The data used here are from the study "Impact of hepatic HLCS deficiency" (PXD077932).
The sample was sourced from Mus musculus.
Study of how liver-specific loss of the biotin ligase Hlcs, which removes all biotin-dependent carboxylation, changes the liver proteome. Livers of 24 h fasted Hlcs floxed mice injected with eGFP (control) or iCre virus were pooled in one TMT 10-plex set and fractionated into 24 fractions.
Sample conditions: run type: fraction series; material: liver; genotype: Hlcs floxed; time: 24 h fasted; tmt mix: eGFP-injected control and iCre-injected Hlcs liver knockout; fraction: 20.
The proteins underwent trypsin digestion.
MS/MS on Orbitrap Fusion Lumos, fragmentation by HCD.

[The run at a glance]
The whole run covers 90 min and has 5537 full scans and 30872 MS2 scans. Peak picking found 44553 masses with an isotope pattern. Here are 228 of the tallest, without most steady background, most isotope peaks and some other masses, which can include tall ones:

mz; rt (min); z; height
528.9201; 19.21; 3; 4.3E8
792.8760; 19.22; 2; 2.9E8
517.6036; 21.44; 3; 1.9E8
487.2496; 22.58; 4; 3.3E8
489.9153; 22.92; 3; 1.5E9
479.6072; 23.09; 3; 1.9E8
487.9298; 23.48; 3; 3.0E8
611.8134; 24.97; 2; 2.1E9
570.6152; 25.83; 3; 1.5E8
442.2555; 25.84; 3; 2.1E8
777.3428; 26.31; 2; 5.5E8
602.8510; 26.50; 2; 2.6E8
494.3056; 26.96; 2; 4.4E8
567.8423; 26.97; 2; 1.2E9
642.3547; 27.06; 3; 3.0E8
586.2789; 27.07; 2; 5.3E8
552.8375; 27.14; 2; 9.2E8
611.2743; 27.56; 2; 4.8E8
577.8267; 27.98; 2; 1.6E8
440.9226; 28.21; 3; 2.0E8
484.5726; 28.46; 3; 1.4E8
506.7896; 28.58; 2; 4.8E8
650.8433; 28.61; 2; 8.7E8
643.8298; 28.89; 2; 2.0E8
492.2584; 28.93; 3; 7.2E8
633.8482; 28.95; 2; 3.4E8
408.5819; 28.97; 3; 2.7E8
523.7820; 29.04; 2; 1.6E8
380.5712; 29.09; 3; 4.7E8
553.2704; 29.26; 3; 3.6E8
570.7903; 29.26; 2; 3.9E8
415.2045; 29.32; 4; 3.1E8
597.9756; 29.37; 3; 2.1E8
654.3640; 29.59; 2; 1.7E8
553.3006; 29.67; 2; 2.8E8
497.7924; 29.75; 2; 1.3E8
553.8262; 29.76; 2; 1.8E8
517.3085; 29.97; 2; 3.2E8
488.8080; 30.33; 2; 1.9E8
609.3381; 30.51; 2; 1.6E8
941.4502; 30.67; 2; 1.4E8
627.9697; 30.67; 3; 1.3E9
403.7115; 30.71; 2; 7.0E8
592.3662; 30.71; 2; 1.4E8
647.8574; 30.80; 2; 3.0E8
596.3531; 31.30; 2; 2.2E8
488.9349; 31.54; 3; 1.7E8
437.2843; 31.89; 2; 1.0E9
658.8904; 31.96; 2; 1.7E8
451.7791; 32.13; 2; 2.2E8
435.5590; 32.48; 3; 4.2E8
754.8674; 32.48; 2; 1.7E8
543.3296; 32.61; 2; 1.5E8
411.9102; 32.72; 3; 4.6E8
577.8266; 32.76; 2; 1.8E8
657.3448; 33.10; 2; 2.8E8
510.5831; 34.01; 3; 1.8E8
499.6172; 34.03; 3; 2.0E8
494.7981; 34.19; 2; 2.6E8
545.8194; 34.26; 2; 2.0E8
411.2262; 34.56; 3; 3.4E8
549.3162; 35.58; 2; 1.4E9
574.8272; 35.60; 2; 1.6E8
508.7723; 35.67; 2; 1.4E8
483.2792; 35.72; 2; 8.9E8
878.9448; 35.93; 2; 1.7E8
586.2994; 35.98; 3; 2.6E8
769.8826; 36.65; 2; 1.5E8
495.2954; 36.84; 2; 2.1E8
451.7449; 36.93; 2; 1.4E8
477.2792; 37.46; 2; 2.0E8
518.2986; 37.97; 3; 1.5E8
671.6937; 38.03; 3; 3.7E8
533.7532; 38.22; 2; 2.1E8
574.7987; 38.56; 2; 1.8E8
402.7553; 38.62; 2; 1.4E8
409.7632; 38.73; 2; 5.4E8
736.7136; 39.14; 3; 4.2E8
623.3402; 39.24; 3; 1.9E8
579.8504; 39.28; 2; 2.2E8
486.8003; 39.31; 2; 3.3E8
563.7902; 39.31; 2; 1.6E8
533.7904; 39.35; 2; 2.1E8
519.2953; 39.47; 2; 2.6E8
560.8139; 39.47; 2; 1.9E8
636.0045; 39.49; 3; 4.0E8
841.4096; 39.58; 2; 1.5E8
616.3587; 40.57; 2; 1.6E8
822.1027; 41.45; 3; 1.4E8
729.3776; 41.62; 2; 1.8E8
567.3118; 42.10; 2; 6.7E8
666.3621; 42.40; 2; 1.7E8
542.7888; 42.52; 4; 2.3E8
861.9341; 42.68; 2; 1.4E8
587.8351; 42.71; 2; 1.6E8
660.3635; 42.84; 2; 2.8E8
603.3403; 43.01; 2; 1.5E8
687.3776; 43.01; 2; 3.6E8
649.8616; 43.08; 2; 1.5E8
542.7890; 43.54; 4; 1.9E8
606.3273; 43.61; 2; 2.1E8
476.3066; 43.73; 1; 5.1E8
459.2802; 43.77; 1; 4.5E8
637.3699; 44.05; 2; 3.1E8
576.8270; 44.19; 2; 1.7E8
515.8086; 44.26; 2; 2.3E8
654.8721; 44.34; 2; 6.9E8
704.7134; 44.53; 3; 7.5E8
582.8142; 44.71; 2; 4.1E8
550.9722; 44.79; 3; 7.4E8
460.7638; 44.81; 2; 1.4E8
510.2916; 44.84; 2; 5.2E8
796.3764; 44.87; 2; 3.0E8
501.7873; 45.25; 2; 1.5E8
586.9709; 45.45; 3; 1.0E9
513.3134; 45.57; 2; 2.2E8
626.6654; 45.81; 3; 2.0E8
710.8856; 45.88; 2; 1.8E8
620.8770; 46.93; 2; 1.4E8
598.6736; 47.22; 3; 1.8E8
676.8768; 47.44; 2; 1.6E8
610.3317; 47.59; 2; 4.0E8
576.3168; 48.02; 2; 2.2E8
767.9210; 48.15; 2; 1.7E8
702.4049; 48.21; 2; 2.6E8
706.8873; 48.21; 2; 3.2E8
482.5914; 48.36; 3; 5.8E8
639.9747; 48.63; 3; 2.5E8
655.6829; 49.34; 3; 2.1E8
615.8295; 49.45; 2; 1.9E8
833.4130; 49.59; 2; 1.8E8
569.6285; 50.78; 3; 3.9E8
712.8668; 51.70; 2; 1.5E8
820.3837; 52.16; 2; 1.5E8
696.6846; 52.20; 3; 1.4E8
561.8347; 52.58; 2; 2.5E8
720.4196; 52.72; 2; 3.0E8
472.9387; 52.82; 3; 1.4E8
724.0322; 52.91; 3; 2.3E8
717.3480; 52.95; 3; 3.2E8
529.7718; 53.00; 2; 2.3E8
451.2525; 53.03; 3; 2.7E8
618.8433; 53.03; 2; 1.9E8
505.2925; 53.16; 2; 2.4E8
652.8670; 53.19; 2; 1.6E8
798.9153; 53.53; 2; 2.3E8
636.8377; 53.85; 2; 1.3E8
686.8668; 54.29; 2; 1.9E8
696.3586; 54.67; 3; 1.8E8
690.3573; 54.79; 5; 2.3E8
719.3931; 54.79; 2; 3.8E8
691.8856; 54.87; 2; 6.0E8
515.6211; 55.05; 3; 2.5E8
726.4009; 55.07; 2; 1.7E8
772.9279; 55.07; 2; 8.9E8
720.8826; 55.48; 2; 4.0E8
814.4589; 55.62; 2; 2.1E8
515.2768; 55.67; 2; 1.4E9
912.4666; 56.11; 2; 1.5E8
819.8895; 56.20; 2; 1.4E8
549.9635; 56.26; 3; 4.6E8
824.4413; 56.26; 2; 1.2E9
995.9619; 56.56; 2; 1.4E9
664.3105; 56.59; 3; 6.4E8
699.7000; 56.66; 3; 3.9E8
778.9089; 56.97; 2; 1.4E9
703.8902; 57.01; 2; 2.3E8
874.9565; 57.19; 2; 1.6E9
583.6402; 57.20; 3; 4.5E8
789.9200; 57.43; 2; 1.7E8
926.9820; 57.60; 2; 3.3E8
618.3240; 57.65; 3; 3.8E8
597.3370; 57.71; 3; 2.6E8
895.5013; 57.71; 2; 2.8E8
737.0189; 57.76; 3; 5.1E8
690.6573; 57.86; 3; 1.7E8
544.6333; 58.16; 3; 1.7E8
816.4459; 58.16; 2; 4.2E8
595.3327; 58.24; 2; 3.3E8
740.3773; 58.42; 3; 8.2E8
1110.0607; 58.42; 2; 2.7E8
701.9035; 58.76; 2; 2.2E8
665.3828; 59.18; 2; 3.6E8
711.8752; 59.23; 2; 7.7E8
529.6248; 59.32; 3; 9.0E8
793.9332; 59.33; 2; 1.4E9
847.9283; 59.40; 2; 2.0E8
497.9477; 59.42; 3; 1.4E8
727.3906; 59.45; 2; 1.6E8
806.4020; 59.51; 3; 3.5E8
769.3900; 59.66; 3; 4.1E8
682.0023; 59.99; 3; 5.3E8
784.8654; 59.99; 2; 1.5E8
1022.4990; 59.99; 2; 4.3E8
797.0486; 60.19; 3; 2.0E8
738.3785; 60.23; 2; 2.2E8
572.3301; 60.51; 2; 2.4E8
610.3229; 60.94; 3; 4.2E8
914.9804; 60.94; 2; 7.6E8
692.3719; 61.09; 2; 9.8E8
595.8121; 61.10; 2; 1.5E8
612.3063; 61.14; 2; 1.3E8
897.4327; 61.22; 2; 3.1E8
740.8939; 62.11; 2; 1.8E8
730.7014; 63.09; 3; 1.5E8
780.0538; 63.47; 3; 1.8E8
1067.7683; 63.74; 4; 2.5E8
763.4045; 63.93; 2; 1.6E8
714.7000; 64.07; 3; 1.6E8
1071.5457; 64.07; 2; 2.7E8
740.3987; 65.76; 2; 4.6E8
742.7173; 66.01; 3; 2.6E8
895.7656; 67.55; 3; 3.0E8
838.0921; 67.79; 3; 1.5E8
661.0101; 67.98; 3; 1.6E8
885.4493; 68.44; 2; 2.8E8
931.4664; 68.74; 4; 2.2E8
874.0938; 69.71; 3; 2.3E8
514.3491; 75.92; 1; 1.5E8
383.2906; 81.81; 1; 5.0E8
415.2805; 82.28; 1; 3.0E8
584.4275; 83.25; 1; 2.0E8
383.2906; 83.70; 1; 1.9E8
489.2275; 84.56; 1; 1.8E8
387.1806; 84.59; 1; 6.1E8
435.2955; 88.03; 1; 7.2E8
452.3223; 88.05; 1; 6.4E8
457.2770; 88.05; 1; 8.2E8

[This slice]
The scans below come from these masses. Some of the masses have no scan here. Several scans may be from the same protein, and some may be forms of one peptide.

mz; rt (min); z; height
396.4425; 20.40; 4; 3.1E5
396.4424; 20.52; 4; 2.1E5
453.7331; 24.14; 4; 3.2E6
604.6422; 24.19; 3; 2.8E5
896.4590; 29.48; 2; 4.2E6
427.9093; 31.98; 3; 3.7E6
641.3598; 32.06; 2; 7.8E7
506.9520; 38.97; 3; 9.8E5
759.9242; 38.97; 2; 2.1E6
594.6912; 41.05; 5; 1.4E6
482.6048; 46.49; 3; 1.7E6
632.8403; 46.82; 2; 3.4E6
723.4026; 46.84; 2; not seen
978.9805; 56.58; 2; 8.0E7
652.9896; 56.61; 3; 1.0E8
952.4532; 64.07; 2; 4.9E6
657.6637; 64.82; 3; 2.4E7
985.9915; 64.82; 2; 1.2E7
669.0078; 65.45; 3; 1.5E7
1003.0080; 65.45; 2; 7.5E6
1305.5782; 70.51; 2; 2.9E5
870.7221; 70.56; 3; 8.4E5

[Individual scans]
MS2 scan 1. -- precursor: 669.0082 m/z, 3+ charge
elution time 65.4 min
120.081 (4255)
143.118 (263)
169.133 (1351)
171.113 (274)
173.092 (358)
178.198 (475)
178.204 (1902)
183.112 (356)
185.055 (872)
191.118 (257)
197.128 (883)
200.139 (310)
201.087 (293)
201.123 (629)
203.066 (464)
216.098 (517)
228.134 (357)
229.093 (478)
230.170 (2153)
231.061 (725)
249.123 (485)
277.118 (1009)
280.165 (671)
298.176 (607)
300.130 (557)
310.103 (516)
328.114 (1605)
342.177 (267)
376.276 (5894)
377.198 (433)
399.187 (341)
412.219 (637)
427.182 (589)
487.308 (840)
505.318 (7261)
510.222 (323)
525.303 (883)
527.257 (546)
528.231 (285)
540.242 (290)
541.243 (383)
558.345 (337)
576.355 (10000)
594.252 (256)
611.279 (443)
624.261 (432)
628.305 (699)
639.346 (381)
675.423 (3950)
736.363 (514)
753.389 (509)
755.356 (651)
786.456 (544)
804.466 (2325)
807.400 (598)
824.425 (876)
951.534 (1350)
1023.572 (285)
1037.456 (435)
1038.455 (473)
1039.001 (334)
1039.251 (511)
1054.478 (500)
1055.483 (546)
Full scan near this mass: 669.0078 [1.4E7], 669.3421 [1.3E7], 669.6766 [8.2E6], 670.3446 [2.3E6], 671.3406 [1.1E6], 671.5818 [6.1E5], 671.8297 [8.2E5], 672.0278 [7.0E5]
Annotation: 576.355 (y3); 505.318 (y2); 376.276 (y1); 120.081 (Imm-F); 675.423 (y4); 804.466 (y5); 230.170 (whole tag); 328.114 (b3); 169.133 (PV-CO internal); 951.534 (y6); 277.118 (FE internal); 197.128 (PV internal); 525.303 (PVTNL internal); 487.308 (y2-H2O); 231.061 (b2); 280.165 (y3-NH3++); 755.356 (b7); 412.219 (PVTN internal); 201.123 (VT internal); 298.176 (PVT internal); 427.182 (b4); 300.130 (NNA internal); 1055.483 (b10 M+1); 786.456 (y5-H2O); 216.098 (TN internal); 310.103 (b3-H2O); 1054.478 (b10); 249.123 (FE-CO internal); 229.093 (NN internal); 1038.455 (b10-NH3 M+1); 203.066 (a2); 1037.456 (b10-NH3); 624.261 (b6-H2O); 639.346 (PVTNLN internal); 173.092 (AE-CO internal); 228.134 (NL internal); 183.112 (VT-H2O internal); 399.187 (a4); 558.345 (y3-H2O); 510.222 (b5-H2O); 200.139 (NL-CO internal); 201.087 (AE internal); 528.231 (b5); 171.113 (VA internal); 342.177 (NLN internal); 143.118 (VA-CO internal)
Rank 1: DDPVTNLNNAFEVAEK[TMT6plex] (99%)
Source protein: Alpha-actinin-4 (Actn4, P57780)

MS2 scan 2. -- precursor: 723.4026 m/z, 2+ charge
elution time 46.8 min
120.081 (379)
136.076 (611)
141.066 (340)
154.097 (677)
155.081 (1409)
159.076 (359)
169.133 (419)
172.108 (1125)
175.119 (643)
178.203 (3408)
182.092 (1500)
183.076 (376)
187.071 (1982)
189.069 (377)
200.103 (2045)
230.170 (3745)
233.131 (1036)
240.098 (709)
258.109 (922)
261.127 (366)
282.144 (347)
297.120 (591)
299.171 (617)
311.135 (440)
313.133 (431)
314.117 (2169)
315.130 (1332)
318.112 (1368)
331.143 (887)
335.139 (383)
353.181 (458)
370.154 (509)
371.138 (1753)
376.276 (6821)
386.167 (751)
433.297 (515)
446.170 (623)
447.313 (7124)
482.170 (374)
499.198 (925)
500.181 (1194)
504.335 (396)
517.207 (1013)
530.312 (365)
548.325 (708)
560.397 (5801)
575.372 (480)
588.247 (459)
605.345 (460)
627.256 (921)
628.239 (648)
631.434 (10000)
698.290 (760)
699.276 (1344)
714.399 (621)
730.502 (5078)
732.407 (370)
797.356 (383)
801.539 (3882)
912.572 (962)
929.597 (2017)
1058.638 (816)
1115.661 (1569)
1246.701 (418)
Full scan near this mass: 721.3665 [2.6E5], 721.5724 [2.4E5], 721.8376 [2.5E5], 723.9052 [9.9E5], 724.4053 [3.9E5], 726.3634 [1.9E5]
Annotation: 631.434 (y4); 447.313 (y2); 376.276 (y1); 560.397 (y3); 730.502 (y5); 801.539 (y6); 230.170 (whole tag); 314.117 (b3-NH3); 200.103 (b2); 929.597 (y7); 187.071 (GE internal); 371.138 (b4-NH3); 1115.661 (y9); 182.092 (b2-H2O); 318.112 (MGE internal); 699.276 (b7-NH3); 315.130 (GEQ internal); 500.181 (b5-NH3); 172.108 (a2); 517.207 (b5); 912.572 (y7-NH3); 499.198 (b5-H2O); 258.109 (EQ internal); 627.256 (b6-H2O); 331.143 (b3); 1058.638 (y8); 698.290 (b7-H2O); 386.167 (GEQA internal); 240.098 (EQ-H2O internal); 628.239 (b6-NH3); 446.170 (MGEQ internal); 714.399 (p-H2O++); 299.171 (QAV internal); 297.120 (GEQ-H2O internal); 370.154 (b4-H2O); 313.133 (b3-H2O); 1246.701 (y10); 797.356 (b8-H2O); 189.069 (MG internal); 183.076 (b2-NH3); 159.076 (GE-CO internal)
Rank 1: QAMGEQAVALAK[TMT6plex] (99%)
Source protein: Propionyl-CoA carboxylase alpha chain, mitochondrial (Pcca, Q91ZA3)

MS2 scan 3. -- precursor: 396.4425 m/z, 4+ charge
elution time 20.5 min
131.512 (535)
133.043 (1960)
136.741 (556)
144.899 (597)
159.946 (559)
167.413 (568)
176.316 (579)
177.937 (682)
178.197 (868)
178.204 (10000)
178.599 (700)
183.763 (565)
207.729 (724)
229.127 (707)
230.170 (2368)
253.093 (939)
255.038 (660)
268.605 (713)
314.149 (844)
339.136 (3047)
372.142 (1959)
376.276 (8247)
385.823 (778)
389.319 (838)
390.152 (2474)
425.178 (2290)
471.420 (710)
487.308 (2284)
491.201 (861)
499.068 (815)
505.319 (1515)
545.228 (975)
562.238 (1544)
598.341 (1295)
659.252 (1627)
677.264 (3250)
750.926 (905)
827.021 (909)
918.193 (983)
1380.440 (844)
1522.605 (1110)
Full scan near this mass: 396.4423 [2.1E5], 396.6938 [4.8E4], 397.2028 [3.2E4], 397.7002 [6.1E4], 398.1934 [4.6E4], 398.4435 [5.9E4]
Annotation: 376.276 (y1); 677.264 (b6); 339.136 (b6++); 390.152 (b3); 230.170 (whole tag); 425.178 (HTAD internal); 487.308 (y2-H2O); 133.043 (Imm-C(cam)); 372.142 (b3-H2O); 659.252 (b6-H2O); 562.238 (b5); 505.319 (y2); 253.093 (b2); 491.201 (b4)
Rank 1: DHHTADLC[Carbamidomethyl]QEK[TMT6plex] (99%)
Source protein: Protein-glutamine gamma-glutamyltransferase 2 (Tgm2, P21981)

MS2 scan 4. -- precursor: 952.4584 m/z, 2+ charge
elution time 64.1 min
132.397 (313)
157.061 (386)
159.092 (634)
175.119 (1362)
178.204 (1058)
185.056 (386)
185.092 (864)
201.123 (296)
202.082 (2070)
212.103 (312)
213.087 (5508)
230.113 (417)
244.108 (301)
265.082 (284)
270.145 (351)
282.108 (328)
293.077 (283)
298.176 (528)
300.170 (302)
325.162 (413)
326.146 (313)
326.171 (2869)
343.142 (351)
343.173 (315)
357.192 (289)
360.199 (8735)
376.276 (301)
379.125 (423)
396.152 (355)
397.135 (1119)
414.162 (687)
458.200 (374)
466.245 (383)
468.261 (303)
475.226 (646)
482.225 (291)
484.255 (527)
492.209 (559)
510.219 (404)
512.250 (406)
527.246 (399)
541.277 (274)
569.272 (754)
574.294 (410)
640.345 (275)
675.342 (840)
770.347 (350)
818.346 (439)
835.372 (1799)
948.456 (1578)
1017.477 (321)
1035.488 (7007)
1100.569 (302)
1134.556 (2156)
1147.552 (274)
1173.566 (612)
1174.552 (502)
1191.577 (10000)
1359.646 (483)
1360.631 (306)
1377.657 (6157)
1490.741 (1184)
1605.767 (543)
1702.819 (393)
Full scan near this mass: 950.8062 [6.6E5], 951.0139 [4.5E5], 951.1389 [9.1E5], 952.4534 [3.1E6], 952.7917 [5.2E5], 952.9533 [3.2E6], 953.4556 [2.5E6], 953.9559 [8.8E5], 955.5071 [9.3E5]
Annotation: 1191.577 (y11); 360.199 (y3); 1035.488 (y9); 1377.657 (y12); 213.087 (PD internal); 326.171 (PDL internal); 1134.556 (y10); 202.082 (b2); 835.372 (y7); 948.456 (y8); 175.119 (y1); 1490.741 (y13); 397.135 (b4-NH3); 185.092 (PD-CO internal); 675.342 (y6); 569.272 (PDLWG internal); 414.162 (b4); 475.226 (y4); 159.092 (Imm-W); 1173.566 (y11-H2O); 1605.767 (y14); 1174.552 (y11-NH3); 1359.646 (y12-H2O); 818.346 (y7-NH3); 574.294 (y5); 512.250 (PDLW internal); 510.219 (b5-NH3); 527.246 (b5); 1702.819 (y15); 185.056 (b2-NH3); 458.200 (y4-NH3); 396.152 (b4-H2O); 770.347 (b7); 282.108 (b3-NH3); 1017.477 (y9-H2O); 343.173 (y3-NH3); 212.103 (NP internal); 1360.631 (y12-NH3); 300.170 (LW internal); 244.108 (WG internal); 201.123 (SL internal); 357.192 (LWG internal)
Rank 1: SNPDLWGVSLC[Carbamidomethyl]TVDGQR (90%)
Source protein: Glutaminase liver isoform, mitochondrial (Gls2, Q571F8)

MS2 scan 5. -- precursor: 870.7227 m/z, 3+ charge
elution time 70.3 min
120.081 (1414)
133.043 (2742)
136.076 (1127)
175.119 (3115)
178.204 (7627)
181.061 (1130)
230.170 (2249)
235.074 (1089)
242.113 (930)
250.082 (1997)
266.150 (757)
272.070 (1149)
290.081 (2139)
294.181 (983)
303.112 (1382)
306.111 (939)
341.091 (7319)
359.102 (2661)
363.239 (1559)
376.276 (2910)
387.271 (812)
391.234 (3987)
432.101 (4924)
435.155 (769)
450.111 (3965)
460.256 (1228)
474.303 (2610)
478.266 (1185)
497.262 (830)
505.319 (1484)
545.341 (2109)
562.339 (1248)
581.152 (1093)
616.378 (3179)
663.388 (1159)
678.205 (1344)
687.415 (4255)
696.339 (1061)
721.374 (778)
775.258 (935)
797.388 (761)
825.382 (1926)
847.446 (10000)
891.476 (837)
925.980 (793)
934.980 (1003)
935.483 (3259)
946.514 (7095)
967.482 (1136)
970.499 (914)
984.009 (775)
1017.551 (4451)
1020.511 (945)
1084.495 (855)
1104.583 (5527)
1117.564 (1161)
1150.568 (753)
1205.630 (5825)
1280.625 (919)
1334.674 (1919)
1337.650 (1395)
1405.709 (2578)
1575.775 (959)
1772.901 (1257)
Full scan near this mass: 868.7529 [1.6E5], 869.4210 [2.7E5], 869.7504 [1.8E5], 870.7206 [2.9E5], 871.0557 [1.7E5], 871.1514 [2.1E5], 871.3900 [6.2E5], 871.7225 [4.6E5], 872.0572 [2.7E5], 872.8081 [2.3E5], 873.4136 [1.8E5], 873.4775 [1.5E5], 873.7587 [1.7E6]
Annotation: 847.446 (y8); 946.514 (y9); 1205.630 (y12); 1104.583 (y11); 432.101 (b3-H2O); 1017.551 (y10); 687.415 (y7); 391.234 (PPPV internal); 450.111 (b3); 616.378 (y6); 175.119 (y1); 133.043 (Imm-C(cam)); 474.303 (y4); 1405.709 (y14); 290.081 (b2); 545.341 (y5); 1334.674 (y13); 303.112 (C[Carbamidomethyl]AA internal); 678.205 (b5); 478.266 (PPPVS internal); 272.070 (b2-H2O); 581.152 (b4); 235.074 (SM[Oxidation] internal); 294.181 (PPV internal); 1575.775 (y16-CH4SO); 306.111 (SM[Oxidation]A internal); 775.258 (b6); 387.271 (y3); 435.155 (SM[Oxidation]AE internal)
Rank 1: EC[Carbamidomethyl]C[Carbamidomethyl]MPPPVSM[Oxidation]AETSAVC[Carbamidomethyl]AAASVLR (90%) or EC[Carbamidomethyl]C[Carbamidomethyl]MPPP[Oxidation]VSMAETSAVC[Carbamidomethyl]AAASVLR (5%)
The fragments leave the site open.
Source protein: 2-hydroxyacyl-CoA lyase 1 (Hacl1, Q9QXE0)

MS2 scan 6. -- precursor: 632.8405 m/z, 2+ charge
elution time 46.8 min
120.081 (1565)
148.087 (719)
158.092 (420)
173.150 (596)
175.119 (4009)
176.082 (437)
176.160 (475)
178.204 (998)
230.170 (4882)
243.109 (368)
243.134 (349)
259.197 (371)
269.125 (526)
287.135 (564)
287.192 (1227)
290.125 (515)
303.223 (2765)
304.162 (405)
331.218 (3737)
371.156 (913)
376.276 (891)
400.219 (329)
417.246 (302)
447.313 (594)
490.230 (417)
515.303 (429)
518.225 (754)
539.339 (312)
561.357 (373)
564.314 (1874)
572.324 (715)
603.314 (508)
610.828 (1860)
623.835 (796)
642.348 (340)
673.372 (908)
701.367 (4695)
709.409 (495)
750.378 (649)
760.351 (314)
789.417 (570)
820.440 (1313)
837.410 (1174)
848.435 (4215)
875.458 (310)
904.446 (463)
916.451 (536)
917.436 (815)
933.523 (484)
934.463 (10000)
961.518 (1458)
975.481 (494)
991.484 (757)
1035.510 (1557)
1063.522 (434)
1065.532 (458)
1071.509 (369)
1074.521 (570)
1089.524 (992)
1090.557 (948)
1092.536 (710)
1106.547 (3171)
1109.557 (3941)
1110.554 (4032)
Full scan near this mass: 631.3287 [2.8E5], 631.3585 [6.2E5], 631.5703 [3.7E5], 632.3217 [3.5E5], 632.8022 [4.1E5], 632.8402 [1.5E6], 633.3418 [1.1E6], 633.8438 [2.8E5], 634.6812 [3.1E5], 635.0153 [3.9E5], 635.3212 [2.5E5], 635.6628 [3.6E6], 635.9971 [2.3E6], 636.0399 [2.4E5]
Annotation: 934.463 (y8); 230.170 (whole tag); 701.367 (b5); 848.435 (b6); 175.119 (y1); 331.218 (b1); 303.223 (a1); 564.314 (y4); 120.081 (Imm-F); 961.518 (b7); 820.440 (a6); 837.410 (y7); 1090.557 (b8); 371.156 (PSGE internal); 673.372 (a5); 917.436 (y8-NH3); 623.835 (p-H2O++); 518.225 (PSGEF internal); 572.324 (b4); 750.378 (y6); 287.135 (y2-NH3); 916.451 (y8-H2O); 933.523 (a7); 515.303 (b3); 158.092 (y1-NH3); 304.162 (y2); 243.134 (LE internal); 400.219 (y3-NH3); 417.246 (y3)
Rank 1: [TMT6plex]-TPSGEFLER (99%)
Source protein: FAS-associated factor 1 (Faf1, P54731)

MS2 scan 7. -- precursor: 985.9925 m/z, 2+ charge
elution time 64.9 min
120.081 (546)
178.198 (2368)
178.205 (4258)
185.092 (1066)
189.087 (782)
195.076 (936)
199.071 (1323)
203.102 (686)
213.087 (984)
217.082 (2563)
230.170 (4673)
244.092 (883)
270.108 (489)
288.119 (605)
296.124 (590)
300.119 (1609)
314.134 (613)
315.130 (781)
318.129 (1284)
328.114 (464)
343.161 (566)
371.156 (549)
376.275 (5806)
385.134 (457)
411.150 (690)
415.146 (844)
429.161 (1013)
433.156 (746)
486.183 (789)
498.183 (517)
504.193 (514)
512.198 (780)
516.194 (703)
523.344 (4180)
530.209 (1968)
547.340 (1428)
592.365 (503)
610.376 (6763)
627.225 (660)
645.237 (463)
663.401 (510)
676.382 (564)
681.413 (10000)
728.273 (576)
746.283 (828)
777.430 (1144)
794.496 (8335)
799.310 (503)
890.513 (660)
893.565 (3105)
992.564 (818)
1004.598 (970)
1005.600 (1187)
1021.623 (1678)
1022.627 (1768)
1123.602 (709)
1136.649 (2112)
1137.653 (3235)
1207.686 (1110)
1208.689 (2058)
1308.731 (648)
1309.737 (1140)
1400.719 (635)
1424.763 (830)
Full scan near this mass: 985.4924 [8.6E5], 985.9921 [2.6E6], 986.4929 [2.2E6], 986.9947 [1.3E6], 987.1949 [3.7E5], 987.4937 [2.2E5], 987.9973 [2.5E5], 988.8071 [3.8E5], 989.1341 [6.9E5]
Annotation: 681.413 (y4); 794.496 (y5); 610.376 (y3); 376.275 (y1); 230.170 (whole tag); 523.344 (y2); 893.565 (y6); 217.082 (TD internal); 1136.649 (y8); 530.209 (b5-H2O); 1022.627 (y7 M+1); 1021.623 (y7); 300.119 (TTD-H2O internal); 199.071 (TD-H2O internal); 318.129 (TTD internal); 1005.600 (y7-NH3 M+1); 1207.686 (y9); 429.161 (b4-H2O); 213.087 (b2-H2O); 1004.598 (y7-NH3); 244.092 (DQ internal); 746.283 (b7-H2O); 189.087 (TD-CO internal); 315.130 (ADQ internal); 433.156 (TDTD internal); 203.102 (a2); 1308.731 (y10); 314.134 (b3-H2O); 288.119 (DTA internal); 343.161 (DQV internal); 120.081 (Imm-F); 663.401 (y4-H2O); 592.365 (y3-H2O); 270.108 (DTA-H2O internal); 645.237 (b6-H2O)
Rank 1: ETTDTDTADQVIASFK[TMT6plex] (99%)
Source protein: Alpha-actinin-4 (Actn4, P57780)

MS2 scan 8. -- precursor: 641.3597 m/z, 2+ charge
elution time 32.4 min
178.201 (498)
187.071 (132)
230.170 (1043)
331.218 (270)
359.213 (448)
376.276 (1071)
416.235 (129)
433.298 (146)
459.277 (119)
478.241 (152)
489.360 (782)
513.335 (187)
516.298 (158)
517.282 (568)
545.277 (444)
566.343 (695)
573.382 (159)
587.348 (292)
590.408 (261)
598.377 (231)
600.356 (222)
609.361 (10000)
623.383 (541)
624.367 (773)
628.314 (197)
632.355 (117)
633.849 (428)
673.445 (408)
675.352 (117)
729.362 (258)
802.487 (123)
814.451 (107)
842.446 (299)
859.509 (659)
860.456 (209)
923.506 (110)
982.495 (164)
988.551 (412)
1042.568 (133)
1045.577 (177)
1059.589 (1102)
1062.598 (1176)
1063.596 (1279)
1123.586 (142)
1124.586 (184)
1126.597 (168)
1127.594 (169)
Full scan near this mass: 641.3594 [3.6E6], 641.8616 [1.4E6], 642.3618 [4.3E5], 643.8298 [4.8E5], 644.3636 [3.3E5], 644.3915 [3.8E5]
Annotation: 609.361 (p-CH4SO++); 376.276 (y1); 230.170 (whole tag); 489.360 (y2); 859.509 (y6-CH4SO); 517.282 (a3); 359.213 (b1); 545.277 (b3); 673.445 (y4-CH4SO); 842.446 (b6-CH4SO); 331.218 (a1); 590.408 (y3); 729.362 (b5-CH4SO); 628.314 (b4-CH4SO); 573.382 (y3-NH3); 416.235 (b2); 802.487 (y5-CH4SO); 632.355 (p-H2O++); 923.506 (y6)
Rank 1: [TMT6plex]-EGEM[Oxidation]TLK[TMT6plex] (99%)
Source protein: Proteasome subunit alpha type-4 (Psma4, Q9R1P0)

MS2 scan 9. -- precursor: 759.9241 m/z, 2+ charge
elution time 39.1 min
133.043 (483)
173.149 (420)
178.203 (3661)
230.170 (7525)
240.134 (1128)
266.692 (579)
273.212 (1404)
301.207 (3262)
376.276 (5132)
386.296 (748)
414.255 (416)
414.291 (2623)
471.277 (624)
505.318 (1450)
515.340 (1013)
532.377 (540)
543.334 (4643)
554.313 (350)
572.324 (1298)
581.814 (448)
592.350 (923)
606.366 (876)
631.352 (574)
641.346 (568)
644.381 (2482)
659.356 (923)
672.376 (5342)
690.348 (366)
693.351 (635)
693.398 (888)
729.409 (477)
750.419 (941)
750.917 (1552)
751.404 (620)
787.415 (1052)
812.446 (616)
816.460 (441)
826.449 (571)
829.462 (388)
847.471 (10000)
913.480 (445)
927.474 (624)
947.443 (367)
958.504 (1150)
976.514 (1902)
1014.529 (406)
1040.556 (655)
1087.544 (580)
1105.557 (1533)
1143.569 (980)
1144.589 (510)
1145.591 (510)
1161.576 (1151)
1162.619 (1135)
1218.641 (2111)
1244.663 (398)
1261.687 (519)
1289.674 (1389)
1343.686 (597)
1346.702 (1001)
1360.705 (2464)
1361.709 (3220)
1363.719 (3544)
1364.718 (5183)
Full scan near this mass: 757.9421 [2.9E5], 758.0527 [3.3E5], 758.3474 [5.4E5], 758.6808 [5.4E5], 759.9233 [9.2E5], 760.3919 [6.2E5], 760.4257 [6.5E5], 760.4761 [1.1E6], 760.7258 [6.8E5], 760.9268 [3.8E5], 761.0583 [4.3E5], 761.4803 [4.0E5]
Annotation: 847.471 (y6); 230.170 (whole tag); 672.376 (b4); 376.276 (y1); 543.334 (b3); 301.207 (b1); 414.291 (b2); 644.381 (a4); 1218.641 (y9); 976.514 (y7); 750.917 (p-H2O++); 1105.557 (y8); 505.318 (y2); 273.212 (a1); 958.504 (y7-H2O); 515.340 (a3); 1143.569 (b9); 750.419 (y5); 693.398 (y4); 606.366 (y3); 386.296 (a2); 751.404 (p-NH3++); 1087.544 (y8-H2O); 826.449 (b6); 913.480 (b7); 1014.529 (b8); 829.462 (y6-H2O)
Rank 1: [TMT6plex]-ALEEPGSTEK[TMT6plex] (99%)
Source protein: MKIAA3013 protein (Scaf11, Q6ZPE9)
Probably mixed in: [TMT6plex]-PSGTSQC[Carbamidomethyl]EDGSAGGFQHLDM[Oxidation]HSEK[TMT6plex], 4+, precursor 759.85. Ions: 414.255 (b2); 471.277 (b3); 572.324 (b4); 592.350 (y3); 659.356 (b5); 729.409 (y4); 787.415 (b6); 947.443 (b7)

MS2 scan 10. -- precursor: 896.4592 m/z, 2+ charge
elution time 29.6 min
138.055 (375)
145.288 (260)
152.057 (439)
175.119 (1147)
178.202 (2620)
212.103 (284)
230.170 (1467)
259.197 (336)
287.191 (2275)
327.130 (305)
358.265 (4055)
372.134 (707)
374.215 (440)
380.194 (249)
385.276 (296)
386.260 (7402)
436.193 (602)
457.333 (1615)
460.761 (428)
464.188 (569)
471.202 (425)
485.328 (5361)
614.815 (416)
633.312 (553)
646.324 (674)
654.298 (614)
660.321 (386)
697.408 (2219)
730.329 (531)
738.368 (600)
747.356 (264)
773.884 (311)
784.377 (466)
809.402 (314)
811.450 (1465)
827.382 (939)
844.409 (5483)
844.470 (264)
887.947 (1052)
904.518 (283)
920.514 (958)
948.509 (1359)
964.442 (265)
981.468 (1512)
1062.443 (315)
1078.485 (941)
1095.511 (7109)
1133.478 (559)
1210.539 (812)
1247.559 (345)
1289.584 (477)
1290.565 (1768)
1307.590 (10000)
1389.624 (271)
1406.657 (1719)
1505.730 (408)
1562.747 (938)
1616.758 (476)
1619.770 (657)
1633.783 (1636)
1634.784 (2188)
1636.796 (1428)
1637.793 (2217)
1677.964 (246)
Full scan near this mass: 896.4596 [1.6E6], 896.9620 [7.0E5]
Annotation: 1307.590 (y12); 386.260 (b2); 1095.511 (y10); 844.409 (y8); 485.328 (b3); 358.265 (a2); 287.191 (b1); 697.408 (b5); 1290.565 (y12-NH3); 1406.657 (y13); 457.333 (a3); 981.468 (y9); 230.170 (whole tag); 811.450 (b6); 948.509 (b7); 175.119 (y1); 887.947 (p-NH3++); 920.514 (a7); 1078.485 (y10-NH3); 827.382 (y8-NH3); 1210.539 (y11); 372.134 (PNC[Carbamidomethyl] internal); 654.298 (y12++); 738.368 (b12++); 464.188 (PDNH internal); 633.312 (y6); 730.329 (y7-NH3); 1289.584 (y12-H2O); 374.215 (y4); 471.202 (PNC[Carbamidomethyl]V internal); 1505.730 (y14); 660.321 (b10++); 259.197 (a1); 809.402 (b14++); 773.884 (b13++); 327.130 (PDN internal); 212.103 (PN internal); 1389.624 (y13-NH3); 964.442 (y9-NH3); 747.356 (y7)
Rank 1: [TMT6plex]-GVVPDNHPNC[Carbamidomethyl]VGAAR (99%)
Source protein: 2-hydroxyacyl-CoA lyase 1 (Hacl1, Q9QXE0)

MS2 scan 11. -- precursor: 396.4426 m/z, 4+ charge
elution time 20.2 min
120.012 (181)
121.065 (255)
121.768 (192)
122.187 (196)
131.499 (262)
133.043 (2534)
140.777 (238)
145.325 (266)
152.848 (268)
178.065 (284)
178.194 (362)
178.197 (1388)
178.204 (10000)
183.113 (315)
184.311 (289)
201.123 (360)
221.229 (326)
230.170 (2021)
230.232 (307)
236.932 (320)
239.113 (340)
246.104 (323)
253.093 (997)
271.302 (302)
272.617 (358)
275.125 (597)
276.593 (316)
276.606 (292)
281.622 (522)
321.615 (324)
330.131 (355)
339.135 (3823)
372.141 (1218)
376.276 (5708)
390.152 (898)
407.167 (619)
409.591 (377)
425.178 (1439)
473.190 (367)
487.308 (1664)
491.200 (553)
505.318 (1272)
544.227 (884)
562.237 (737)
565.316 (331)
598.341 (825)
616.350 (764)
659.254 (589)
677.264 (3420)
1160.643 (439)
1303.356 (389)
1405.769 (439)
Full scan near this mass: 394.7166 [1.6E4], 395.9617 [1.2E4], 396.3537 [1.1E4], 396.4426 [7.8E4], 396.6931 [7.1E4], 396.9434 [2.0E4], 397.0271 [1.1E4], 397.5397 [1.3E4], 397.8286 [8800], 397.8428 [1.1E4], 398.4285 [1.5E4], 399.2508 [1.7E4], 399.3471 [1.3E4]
Same precursor as scan 3 and at about the same time. Recurring here: that scan's b2, b3, b4, b5, b6, b6++, y1 and y2.
Annotation: 376.276 (y1); 339.135 (b6++); 677.264 (b6); 133.043 (Imm-C(cam)); 230.170 (whole tag); 487.308 (y2-H2O); 425.178 (HTAD internal); 505.318 (y2); 372.141 (b3-H2O); 253.093 (b2); 390.152 (b3); 544.227 (b5-H2O); 616.350 (y3-NH3); 562.237 (b5); 275.125 (HH internal); 659.254 (b6-H2O); 491.200 (b4); 281.622 (b5++); 473.190 (b4-H2O); 272.617 (b5-H2O++); 330.131 (b6-H2O++); 239.113 (HT internal); 246.104 (b4++)
Rank 1: DHHTADLC[Carbamidomethyl]QEK[TMT6plex] (99%)
Source protein: Protein-glutamine gamma-glutamyltransferase 2 (Tgm2, P21981)

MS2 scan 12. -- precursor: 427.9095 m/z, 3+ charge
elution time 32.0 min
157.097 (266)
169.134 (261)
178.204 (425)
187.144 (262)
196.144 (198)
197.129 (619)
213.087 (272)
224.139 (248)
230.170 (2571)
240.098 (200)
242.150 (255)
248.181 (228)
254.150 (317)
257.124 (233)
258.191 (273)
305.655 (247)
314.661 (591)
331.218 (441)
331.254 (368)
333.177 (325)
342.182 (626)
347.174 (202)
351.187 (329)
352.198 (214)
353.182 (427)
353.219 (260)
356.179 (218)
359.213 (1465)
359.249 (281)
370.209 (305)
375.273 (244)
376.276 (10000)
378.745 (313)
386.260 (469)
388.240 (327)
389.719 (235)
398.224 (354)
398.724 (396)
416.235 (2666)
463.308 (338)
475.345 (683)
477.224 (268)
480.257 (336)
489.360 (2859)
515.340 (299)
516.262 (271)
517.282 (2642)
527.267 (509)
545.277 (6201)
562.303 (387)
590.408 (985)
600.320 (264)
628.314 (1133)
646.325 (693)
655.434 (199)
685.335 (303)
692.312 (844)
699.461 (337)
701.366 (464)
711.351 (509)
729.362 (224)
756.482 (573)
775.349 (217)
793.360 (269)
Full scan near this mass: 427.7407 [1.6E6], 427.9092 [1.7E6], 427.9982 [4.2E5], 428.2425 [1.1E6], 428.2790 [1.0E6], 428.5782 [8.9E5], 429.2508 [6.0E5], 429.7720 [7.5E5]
Same neutral mass as scan 8, in a different charge state and at about the same time. Shared peaks include that scan's b1, b2, b3, y1, y2 and y3.
Annotation: 376.276 (y1); 545.277 (b3); 489.360 (y2); 416.235 (b2); 517.282 (a3); 230.170 (whole tag); 359.213 (b1); 628.314 (b4-CH4SO); 590.408 (y3); 692.312 (b4); 527.267 (b3-H2O); 331.218 (a1); 398.224 (b2-H2O); 388.240 (a2); 359.249 (y1-NH3); 793.360 (b5); 729.362 (b5-CH4SO); 775.349 (b5-H2O)
Rank 1: [TMT6plex]-EGEM[Oxidation]TLK[TMT6plex] (99%)
Source protein: Proteasome subunit alpha type-4 (Psma4, Q9R1P0)

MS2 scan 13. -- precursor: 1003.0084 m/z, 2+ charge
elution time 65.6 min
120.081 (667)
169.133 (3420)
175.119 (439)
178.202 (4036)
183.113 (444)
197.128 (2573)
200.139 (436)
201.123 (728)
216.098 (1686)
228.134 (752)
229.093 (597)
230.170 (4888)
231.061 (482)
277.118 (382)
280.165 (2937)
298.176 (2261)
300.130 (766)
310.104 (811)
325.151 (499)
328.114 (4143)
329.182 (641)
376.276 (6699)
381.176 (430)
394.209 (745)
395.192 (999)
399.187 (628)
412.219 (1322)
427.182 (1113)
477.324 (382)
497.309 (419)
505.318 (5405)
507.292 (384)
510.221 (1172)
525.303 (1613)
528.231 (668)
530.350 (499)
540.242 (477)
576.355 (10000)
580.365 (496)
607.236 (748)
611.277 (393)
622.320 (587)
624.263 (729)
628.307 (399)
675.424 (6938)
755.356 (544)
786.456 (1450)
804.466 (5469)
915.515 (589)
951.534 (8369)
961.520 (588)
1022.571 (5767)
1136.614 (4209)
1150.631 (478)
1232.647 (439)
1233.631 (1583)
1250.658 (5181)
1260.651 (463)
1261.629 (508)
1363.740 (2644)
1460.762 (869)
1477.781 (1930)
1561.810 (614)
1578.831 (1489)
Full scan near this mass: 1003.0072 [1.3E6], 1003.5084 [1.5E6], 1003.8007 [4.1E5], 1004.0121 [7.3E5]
Same neutral mass as scan 1, at another charge and at about the same time. Shared peaks include that scan's b5, b7, y1, y2, y3, y4, y5 and y6.
Annotation: 576.355 (y3); 951.534 (y6); 675.424 (y4); 376.276 (y1); 1022.571 (y7); 804.466 (y5); 505.318 (y2); 1250.658 (y9); 230.170 (whole tag); 1136.614 (y8); 328.114 (b3); 169.133 (PV-CO internal); 280.165 (PVT-H2O internal); 1363.740 (y10); 197.128 (PV internal); 298.176 (PVT internal); 1477.781 (y11); 216.098 (TN internal); 525.303 (PVTNL internal); 1233.631 (y9-NH3); 1578.831 (y12); 786.456 (y5-H2O); 412.219 (PVTN internal); 510.221 (b5-H2O); 427.182 (b4); 1460.762 (y11-NH3); 310.104 (b3-H2O); 300.130 (NNA internal); 228.134 (NL internal); 624.263 (b6-H2O); 201.123 (VT internal); 528.231 (b5); 120.081 (Imm-F); 329.182 (TNL internal); 399.187 (a4); 1561.810 (y12-NH3); 229.093 (NN internal); 755.356 (b7); 231.061 (b2); 183.113 (VT-H2O internal); 1232.647 (y9-H2O); 200.139 (NL-CO internal); 277.118 (FE internal)
Rank 1: DDPVTNLNNAFEVAEK[TMT6plex] (99%)
Source protein: Alpha-actinin-4 (Actn4, P57780)

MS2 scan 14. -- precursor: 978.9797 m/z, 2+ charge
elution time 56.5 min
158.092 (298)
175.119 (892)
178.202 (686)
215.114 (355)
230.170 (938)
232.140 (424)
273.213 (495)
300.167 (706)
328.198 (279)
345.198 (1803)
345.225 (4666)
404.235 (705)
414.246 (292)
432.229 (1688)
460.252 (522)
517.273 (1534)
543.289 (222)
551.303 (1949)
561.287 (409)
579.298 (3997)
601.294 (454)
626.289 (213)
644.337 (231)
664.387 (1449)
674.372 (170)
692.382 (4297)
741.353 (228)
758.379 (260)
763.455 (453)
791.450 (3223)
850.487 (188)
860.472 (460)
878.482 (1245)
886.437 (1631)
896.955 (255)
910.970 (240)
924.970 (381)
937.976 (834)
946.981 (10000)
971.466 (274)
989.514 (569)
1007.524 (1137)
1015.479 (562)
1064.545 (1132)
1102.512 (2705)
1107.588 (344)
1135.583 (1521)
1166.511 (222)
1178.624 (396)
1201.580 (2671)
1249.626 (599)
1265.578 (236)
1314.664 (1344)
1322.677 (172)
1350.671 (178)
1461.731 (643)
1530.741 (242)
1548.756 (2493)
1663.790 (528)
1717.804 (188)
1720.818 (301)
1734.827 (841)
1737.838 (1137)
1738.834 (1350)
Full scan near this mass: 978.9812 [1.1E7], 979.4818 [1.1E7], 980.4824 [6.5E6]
Annotation: 946.981 (p-CH4SO++); 345.225 (y3); 692.382 (b4); 579.298 (b3); 791.450 (b5); 1102.512 (y11-CH4SO); 1201.580 (y12-CH4SO); 1548.756 (y15-CH4SO); 551.303 (a3); 345.198 (b1); 432.229 (b2); 886.437 (y9-CH4SO); 1135.583 (b9); 664.387 (a4); 1314.664 (y13-CH4SO); 878.482 (b6); 1007.524 (b7); 1064.545 (b8); 230.170 (whole tag); 175.119 (y1); 404.235 (a2); 1461.731 (y14-CH4SO); 1249.626 (b10); 989.514 (b7-H2O); 1015.479 (y10-CH4SO); 460.252 (y4); 860.472 (b6-H2O); 763.455 (a5); 232.140 (y2); 561.287 (b3-H2O); 215.114 (y2-NH3); 1107.588 (a9); 158.092 (y1-NH3); 328.198 (y3-NH3); 758.379 (y7-CH4SO); 1265.578 (y12); 644.337 (y6-CH4SO); 543.289 (y5-CH4SO); 1166.511 (y11); 850.487 (a6); 1350.671 (b11); 1322.677 (a11); 674.372 (b4-H2O)
Rank 1: [TMT6plex]-DSFIVSEGANTM[Oxidation]DIGR (99%)
Source protein: 2-hydroxyacyl-CoA lyase 1 (Hacl1, Q9QXE0)

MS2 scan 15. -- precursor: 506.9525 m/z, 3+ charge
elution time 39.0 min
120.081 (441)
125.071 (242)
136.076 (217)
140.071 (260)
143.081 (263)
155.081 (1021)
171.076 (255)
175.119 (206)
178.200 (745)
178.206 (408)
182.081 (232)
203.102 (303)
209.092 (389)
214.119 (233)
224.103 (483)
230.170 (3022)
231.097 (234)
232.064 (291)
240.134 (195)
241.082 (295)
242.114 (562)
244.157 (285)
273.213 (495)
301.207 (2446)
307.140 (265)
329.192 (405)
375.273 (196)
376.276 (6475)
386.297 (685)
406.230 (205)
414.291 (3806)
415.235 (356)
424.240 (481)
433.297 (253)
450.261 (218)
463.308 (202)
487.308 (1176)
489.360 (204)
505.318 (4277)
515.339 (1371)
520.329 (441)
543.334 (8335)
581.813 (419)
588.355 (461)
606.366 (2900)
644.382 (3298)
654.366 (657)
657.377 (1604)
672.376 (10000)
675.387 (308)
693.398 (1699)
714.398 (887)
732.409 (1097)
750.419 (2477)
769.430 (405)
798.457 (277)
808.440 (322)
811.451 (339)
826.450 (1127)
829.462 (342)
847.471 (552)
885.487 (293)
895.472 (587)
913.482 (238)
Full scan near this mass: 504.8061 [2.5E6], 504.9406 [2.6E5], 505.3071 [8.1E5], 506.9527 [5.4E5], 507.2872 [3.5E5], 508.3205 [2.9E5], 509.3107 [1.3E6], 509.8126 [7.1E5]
Same neutral mass as scan 9, in a different charge state and at about the same time. Recurring here: that scan's b6, b7, y1, y2, y3, y4, y5 and y6.
Annotation: 672.376 (b4); 543.334 (b3); 376.276 (y1); 505.318 (y2); 414.291 (b2); 644.382 (a4); 230.170 (whole tag); 606.366 (y3); 750.419 (y5); 301.207 (b1); 693.398 (y4); 515.339 (a3); 487.308 (y2-H2O); 826.450 (b6); 732.409 (y5-H2O); 155.081 (PG internal); 386.297 (a2); 654.366 (b4-H2O); 895.472 (b7-H2O); 242.114 (PGS internal); 847.471 (y6); 273.213 (a1); 224.103 (PGS-H2O internal); 424.240 (y6++); 588.355 (y3-H2O); 769.430 (b5); 415.235 (y6-H2O++); 829.462 (y6-H2O); 808.440 (b6-H2O); 675.387 (y4-H2O); 203.102 (TE-CO internal); 885.487 (a7); 244.157 (y2-H2O++); 798.457 (a6); 913.482 (b7); 231.097 (TE internal)
Rank 1: [TMT6plex]-ALEEPGSTEK[TMT6plex] (99%)
Source protein: MKIAA3013 protein (Scaf11, Q6ZPE9)

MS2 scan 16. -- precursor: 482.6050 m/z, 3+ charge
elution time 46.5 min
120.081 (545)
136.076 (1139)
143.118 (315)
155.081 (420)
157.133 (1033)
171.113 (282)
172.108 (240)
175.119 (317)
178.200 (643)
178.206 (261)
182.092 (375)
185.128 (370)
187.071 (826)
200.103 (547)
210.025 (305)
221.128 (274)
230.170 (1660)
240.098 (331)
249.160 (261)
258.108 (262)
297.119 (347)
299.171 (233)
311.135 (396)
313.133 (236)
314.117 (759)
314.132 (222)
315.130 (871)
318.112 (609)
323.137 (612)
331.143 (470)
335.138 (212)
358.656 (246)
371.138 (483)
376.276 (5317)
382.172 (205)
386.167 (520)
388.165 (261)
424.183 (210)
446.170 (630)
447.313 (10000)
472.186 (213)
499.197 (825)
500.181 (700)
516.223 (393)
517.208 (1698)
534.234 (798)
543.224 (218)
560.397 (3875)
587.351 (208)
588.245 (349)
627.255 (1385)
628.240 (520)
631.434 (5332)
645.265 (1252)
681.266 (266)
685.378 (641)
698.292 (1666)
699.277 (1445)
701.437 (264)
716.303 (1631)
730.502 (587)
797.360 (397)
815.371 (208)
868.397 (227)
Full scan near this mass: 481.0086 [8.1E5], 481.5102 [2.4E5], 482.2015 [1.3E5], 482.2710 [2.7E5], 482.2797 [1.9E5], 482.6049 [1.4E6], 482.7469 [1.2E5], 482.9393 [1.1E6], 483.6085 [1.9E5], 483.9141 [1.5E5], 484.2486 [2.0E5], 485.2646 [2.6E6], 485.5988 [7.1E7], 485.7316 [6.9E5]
Same neutral mass as scan 2, in a different charge state and at about the same time. Shared peaks include that scan's b2, b3, b5, y1, y2, y3, y4 and y5.
Annotation: 447.313 (y2); 631.434 (y4); 376.276 (y1); 560.397 (y3); 517.208 (b5); 698.292 (b7-H2O); 230.170 (whole tag); 716.303 (b7); 699.277 (b7-NH3); 627.255 (b6-H2O); 645.265 (b6); 157.133 (AL-CO internal); 315.130 (GEQ internal); 187.071 (GE internal); 499.197 (b5-H2O); 314.117 (b3-NH3); 500.181 (b5-NH3); 446.170 (MGEQ internal); 318.112 (MGE internal); 730.502 (y5); 200.103 (b2); 628.240 (b6-NH3); 386.167 (GEQA internal); 371.138 (b4-NH3); 331.143 (b3); 797.360 (b8-H2O); 182.092 (b2-H2O); 185.128 (AL internal); 297.119 (GEQ-H2O internal); 240.098 (EQ-H2O internal); 143.118 (AV-CO internal); 171.113 (AV internal); 258.108 (EQ internal); 388.165 (b4); 172.108 (a2); 313.133 (b3-H2O); 299.171 (QAV internal); 868.397 (b9-H2O); 815.371 (b8)
Rank 1: QAMGEQAVALAK[TMT6plex] (99%)
Source protein: Propionyl-CoA carboxylase alpha chain, mitochondrial (Pcca, Q91ZA3)

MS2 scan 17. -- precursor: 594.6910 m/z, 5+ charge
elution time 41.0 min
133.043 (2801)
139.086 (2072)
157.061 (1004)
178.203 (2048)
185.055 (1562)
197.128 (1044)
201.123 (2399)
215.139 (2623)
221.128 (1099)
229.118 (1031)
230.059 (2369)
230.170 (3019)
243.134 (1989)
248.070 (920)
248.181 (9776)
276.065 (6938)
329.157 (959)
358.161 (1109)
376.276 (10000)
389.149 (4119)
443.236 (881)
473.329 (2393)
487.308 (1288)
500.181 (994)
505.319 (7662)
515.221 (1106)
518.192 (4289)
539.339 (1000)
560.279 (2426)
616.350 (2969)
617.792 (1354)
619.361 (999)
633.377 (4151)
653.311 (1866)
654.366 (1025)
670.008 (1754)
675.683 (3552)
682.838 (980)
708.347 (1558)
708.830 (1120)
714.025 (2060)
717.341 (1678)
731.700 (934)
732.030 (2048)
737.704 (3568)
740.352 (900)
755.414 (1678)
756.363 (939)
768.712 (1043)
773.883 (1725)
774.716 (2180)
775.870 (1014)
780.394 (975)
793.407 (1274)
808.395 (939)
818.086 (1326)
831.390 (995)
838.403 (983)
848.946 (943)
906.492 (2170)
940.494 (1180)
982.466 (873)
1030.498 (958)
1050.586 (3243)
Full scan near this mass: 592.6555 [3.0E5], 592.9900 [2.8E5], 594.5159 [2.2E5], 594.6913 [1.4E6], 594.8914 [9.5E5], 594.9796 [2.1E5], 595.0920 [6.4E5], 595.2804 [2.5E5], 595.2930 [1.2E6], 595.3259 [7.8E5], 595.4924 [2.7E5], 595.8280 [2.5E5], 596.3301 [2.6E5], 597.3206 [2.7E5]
Annotation: 376.276 (y1); 505.319 (y2); 633.377 (y3); 389.149 (DLC[Carbamidomethyl] internal); 230.170 (whole tag); 616.350 (y3-NH3); 133.043 (Imm-C(cam)); 906.492 (y5); 487.308 (y2-H2O); 793.407 (y4); 358.161 (DLE internal); 329.157 (N[Deamidated]GR internal); 982.466 (y15-H2O++)
Rank 1: [TMT6plex]-C[Carbamidomethyl]DLEIQAN[Deamidated]GRDHHTADLC[Carbamidomethyl]QEK[TMT6plex] (70%)
Source protein: Protein-glutamine gamma-glutamyltransferase 2 (Tgm2, P21981), if the peptide is right

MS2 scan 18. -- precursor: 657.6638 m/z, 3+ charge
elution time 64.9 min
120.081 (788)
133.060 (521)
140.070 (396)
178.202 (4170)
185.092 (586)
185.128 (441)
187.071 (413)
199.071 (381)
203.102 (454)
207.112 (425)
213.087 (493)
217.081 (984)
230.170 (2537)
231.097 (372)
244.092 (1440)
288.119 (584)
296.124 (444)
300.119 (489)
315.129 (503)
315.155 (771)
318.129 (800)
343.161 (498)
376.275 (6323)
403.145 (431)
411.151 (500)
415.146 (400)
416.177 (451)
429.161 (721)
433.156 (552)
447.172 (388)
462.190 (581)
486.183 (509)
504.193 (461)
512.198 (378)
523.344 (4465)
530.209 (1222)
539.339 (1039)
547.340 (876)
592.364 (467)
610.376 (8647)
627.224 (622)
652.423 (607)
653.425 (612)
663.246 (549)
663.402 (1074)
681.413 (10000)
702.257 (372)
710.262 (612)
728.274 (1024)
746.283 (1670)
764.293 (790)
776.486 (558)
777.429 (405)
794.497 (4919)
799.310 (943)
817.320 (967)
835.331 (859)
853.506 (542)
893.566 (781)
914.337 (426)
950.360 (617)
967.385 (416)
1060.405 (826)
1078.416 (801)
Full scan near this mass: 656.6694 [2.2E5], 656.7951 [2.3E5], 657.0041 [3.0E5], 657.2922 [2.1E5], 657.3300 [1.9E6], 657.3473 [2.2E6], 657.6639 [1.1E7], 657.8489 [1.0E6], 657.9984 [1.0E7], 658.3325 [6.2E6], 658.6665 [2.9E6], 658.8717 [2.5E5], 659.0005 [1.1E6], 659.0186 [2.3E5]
Same neutral mass as scan 7, at another charge and at about the same time. The peaks in common include scan 7's y1, y2, y3, y4, y5 and y6.
Annotation: 681.413 (y4); 610.376 (y3); 376.275 (y1); 794.497 (y5); 523.344 (y2); 230.170 (whole tag); 746.283 (b7-H2O); 244.092 (DQ internal); 530.209 (b5-H2O); 663.402 (y4-H2O); 217.081 (TD internal); 817.320 (b8-H2O); 835.331 (b8); 1060.405 (b10-H2O); 1078.416 (b10); 318.129 (TTD internal); 764.293 (b7); 120.081 (Imm-F); 893.566 (y6); 429.161 (b4-H2O); 950.360 (b9); 288.119 (DTA internal); 776.486 (y5-H2O); 433.156 (TDTD internal); 663.246 (b6); 315.129 (ADQ internal); 343.161 (DQV internal); 213.087 (b2-H2O); 300.119 (TTD-H2O internal); 592.364 (y3-H2O); 203.102 (a2); 416.177 (TADQ internal); 185.128 (IA internal); 403.145 (DTAD internal); 187.071 (AD internal); 447.172 (b4); 199.071 (TD-H2O internal); 231.097 (b2)
Rank 1: ETTDTDTADQVIASFK[TMT6plex] (99%)
Source protein: Alpha-actinin-4 (Actn4, P57780)

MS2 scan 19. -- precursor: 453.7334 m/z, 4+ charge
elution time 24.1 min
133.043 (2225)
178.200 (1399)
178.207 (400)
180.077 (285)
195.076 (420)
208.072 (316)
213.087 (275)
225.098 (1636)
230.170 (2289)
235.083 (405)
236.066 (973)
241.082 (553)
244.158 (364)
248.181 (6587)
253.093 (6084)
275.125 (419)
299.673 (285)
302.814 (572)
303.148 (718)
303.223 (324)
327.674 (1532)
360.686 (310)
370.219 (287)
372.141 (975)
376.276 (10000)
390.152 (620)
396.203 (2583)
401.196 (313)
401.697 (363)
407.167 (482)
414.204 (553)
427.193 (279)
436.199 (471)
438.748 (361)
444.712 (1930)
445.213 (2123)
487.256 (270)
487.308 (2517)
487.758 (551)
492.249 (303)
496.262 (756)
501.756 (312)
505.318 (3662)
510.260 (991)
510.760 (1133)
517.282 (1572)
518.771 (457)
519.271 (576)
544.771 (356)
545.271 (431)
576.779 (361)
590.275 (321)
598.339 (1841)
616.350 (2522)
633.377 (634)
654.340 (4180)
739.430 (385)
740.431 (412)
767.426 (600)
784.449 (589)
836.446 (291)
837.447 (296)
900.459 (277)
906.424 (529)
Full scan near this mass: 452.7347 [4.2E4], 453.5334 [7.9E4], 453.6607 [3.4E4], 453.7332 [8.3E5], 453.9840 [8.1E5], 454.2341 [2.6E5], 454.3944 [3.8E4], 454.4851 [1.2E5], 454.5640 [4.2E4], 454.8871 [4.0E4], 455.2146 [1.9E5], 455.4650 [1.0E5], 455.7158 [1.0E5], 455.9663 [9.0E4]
Compared with scan 11, the neutral mass is about 229.16 Da heavier. Shared peaks include that scan's y1 and y2. Shifted by that mass, divided by the ion's charge: scan 11's b4++ to 360.686, b5++ to 396.203, b6 to 906.424.
Annotation: 376.276 (y1); 505.318 (y2); 396.203 (b5++); 616.350 (y3-NH3); 487.308 (y2-H2O); 230.170 (whole tag); 133.043 (Imm-C(cam)); 445.213 (b6-H2O++ M+1); 444.712 (b6-H2O++); 510.760 (b7++ M+1); 510.260 (b7++); 633.377 (y3); 302.814 (b6+++); 906.424 (b6); 244.158 (y2-H2O++); 590.275 (b8++); 360.686 (b4++)
Rank 1: [TMT6plex]-DHHTADLC[Carbamidomethyl]QEK[TMT6plex] (99%)
Source protein: Protein-glutamine gamma-glutamyltransferase 2 (Tgm2, P21981)

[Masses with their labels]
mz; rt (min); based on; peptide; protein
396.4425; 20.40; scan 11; DHHTADLC[Carbamidomethyl]QEK[TMT6plex]; Tgm2
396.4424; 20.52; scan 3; DHHTADLC[Carbamidomethyl]QEK[TMT6plex]; Tgm2
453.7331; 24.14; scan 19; [TMT6plex]-DHHTADLC[Carbamidomethyl]QEK[TMT6plex]; Tgm2
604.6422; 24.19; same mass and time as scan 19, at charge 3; [TMT6plex]-DHHTADLC[Carbamidomethyl]QEK[TMT6plex]; Tgm2
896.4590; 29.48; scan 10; [TMT6plex]-GVVPDNHPNC[Carbamidomethyl]VGAAR; Hacl1
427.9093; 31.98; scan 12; [TMT6plex]-EGEM[Oxidation]TLK[TMT6plex]; Psma4
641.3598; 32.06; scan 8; [TMT6plex]-EGEM[Oxidation]TLK[TMT6plex]; Psma4
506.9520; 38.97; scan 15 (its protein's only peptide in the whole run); [TMT6plex]-ALEEPGSTEK[TMT6plex]; Scaf11 (rests on one peptide)
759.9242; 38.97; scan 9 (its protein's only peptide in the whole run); [TMT6plex]-ALEEPGSTEK[TMT6plex]; Scaf11 (rests on one peptide)
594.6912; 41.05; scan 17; [TMT6plex]-C[Carbamidomethyl]DLEIQAN[Deamidated]GRDHHTADLC[Carbamidomethyl]QEK[TMT6plex] (uncertain); Tgm2, if the peptide is right
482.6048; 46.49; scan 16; QAMGEQAVALAK[TMT6plex]; Pcca
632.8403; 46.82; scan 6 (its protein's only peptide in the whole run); [TMT6plex]-TPSGEFLER; Faf1 (rests on one peptide)
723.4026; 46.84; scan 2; QAMGEQAVALAK[TMT6plex]; Pcca
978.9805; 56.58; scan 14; [TMT6plex]-DSFIVSEGANTM[Oxidation]DIGR; Hacl1
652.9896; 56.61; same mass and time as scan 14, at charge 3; [TMT6plex]-DSFIVSEGANTM[Oxidation]DIGR; Hacl1
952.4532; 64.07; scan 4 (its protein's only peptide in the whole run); SNPDLWGVSLC[Carbamidomethyl]TVDGQR; Gls2 (rests on one peptide)
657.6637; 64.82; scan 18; ETTDTDTADQVIASFK[TMT6plex]; Actn4
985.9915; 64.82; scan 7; ETTDTDTADQVIASFK[TMT6plex]; Actn4
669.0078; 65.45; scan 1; DDPVTNLNNAFEVAEK[TMT6plex]; Actn4
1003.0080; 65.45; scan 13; DDPVTNLNNAFEVAEK[TMT6plex]; Actn4
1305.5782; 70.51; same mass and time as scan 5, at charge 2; EC[Carbamidomethyl]C[Carbamidomethyl]MPPPVSM[Oxidation]AETSAVC[Carbamidomethyl]AAASVLR (site uncertain); Hacl1
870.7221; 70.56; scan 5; EC[Carbamidomethyl]C[Carbamidomethyl]MPPPVSM[Oxidation]AETSAVC[Carbamidomethyl]AAASVLR (site uncertain); Hacl1

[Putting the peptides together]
- Scans 1, 7, 13 and 18: 2 peptides of Alpha-actinin-4 (Actn4, P57780). These scans cover residues 219-234 and 839-854 of its 912 residues.
- Scans 5, 10 and 14: 3 peptides of 2-hydroxyacyl-CoA lyase 1 (Hacl1, Q9QXE0). These scans cover residues 191-214, 255-269 and 394-409 of its 581 residues.